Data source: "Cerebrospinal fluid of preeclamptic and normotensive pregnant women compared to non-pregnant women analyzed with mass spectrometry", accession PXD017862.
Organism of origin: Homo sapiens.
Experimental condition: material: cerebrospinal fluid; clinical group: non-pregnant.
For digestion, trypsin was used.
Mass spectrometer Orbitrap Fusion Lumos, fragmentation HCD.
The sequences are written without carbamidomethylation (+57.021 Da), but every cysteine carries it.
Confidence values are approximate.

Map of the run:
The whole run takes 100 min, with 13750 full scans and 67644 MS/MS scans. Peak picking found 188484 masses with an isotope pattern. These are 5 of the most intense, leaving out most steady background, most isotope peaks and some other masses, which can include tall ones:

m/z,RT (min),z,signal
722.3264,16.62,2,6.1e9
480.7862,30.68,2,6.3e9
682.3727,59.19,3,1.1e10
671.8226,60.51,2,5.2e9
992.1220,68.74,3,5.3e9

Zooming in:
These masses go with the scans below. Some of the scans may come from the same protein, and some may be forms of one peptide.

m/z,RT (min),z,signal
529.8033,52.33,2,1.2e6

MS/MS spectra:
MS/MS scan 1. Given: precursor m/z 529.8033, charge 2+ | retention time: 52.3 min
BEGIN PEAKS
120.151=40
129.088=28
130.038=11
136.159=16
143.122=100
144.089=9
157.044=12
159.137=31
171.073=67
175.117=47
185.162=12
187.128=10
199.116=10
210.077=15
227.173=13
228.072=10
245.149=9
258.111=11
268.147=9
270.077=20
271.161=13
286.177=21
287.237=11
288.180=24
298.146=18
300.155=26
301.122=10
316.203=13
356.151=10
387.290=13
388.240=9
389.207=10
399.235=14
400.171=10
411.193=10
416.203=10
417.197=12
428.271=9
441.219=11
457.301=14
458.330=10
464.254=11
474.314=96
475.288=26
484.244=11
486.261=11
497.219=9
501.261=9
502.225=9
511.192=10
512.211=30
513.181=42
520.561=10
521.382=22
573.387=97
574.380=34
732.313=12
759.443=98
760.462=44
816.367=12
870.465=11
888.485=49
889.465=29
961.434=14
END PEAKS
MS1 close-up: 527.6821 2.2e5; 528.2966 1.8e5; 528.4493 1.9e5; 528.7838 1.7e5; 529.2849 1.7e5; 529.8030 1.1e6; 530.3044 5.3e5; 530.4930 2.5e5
Candidate sequences: none found

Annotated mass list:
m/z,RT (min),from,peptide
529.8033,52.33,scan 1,unassigned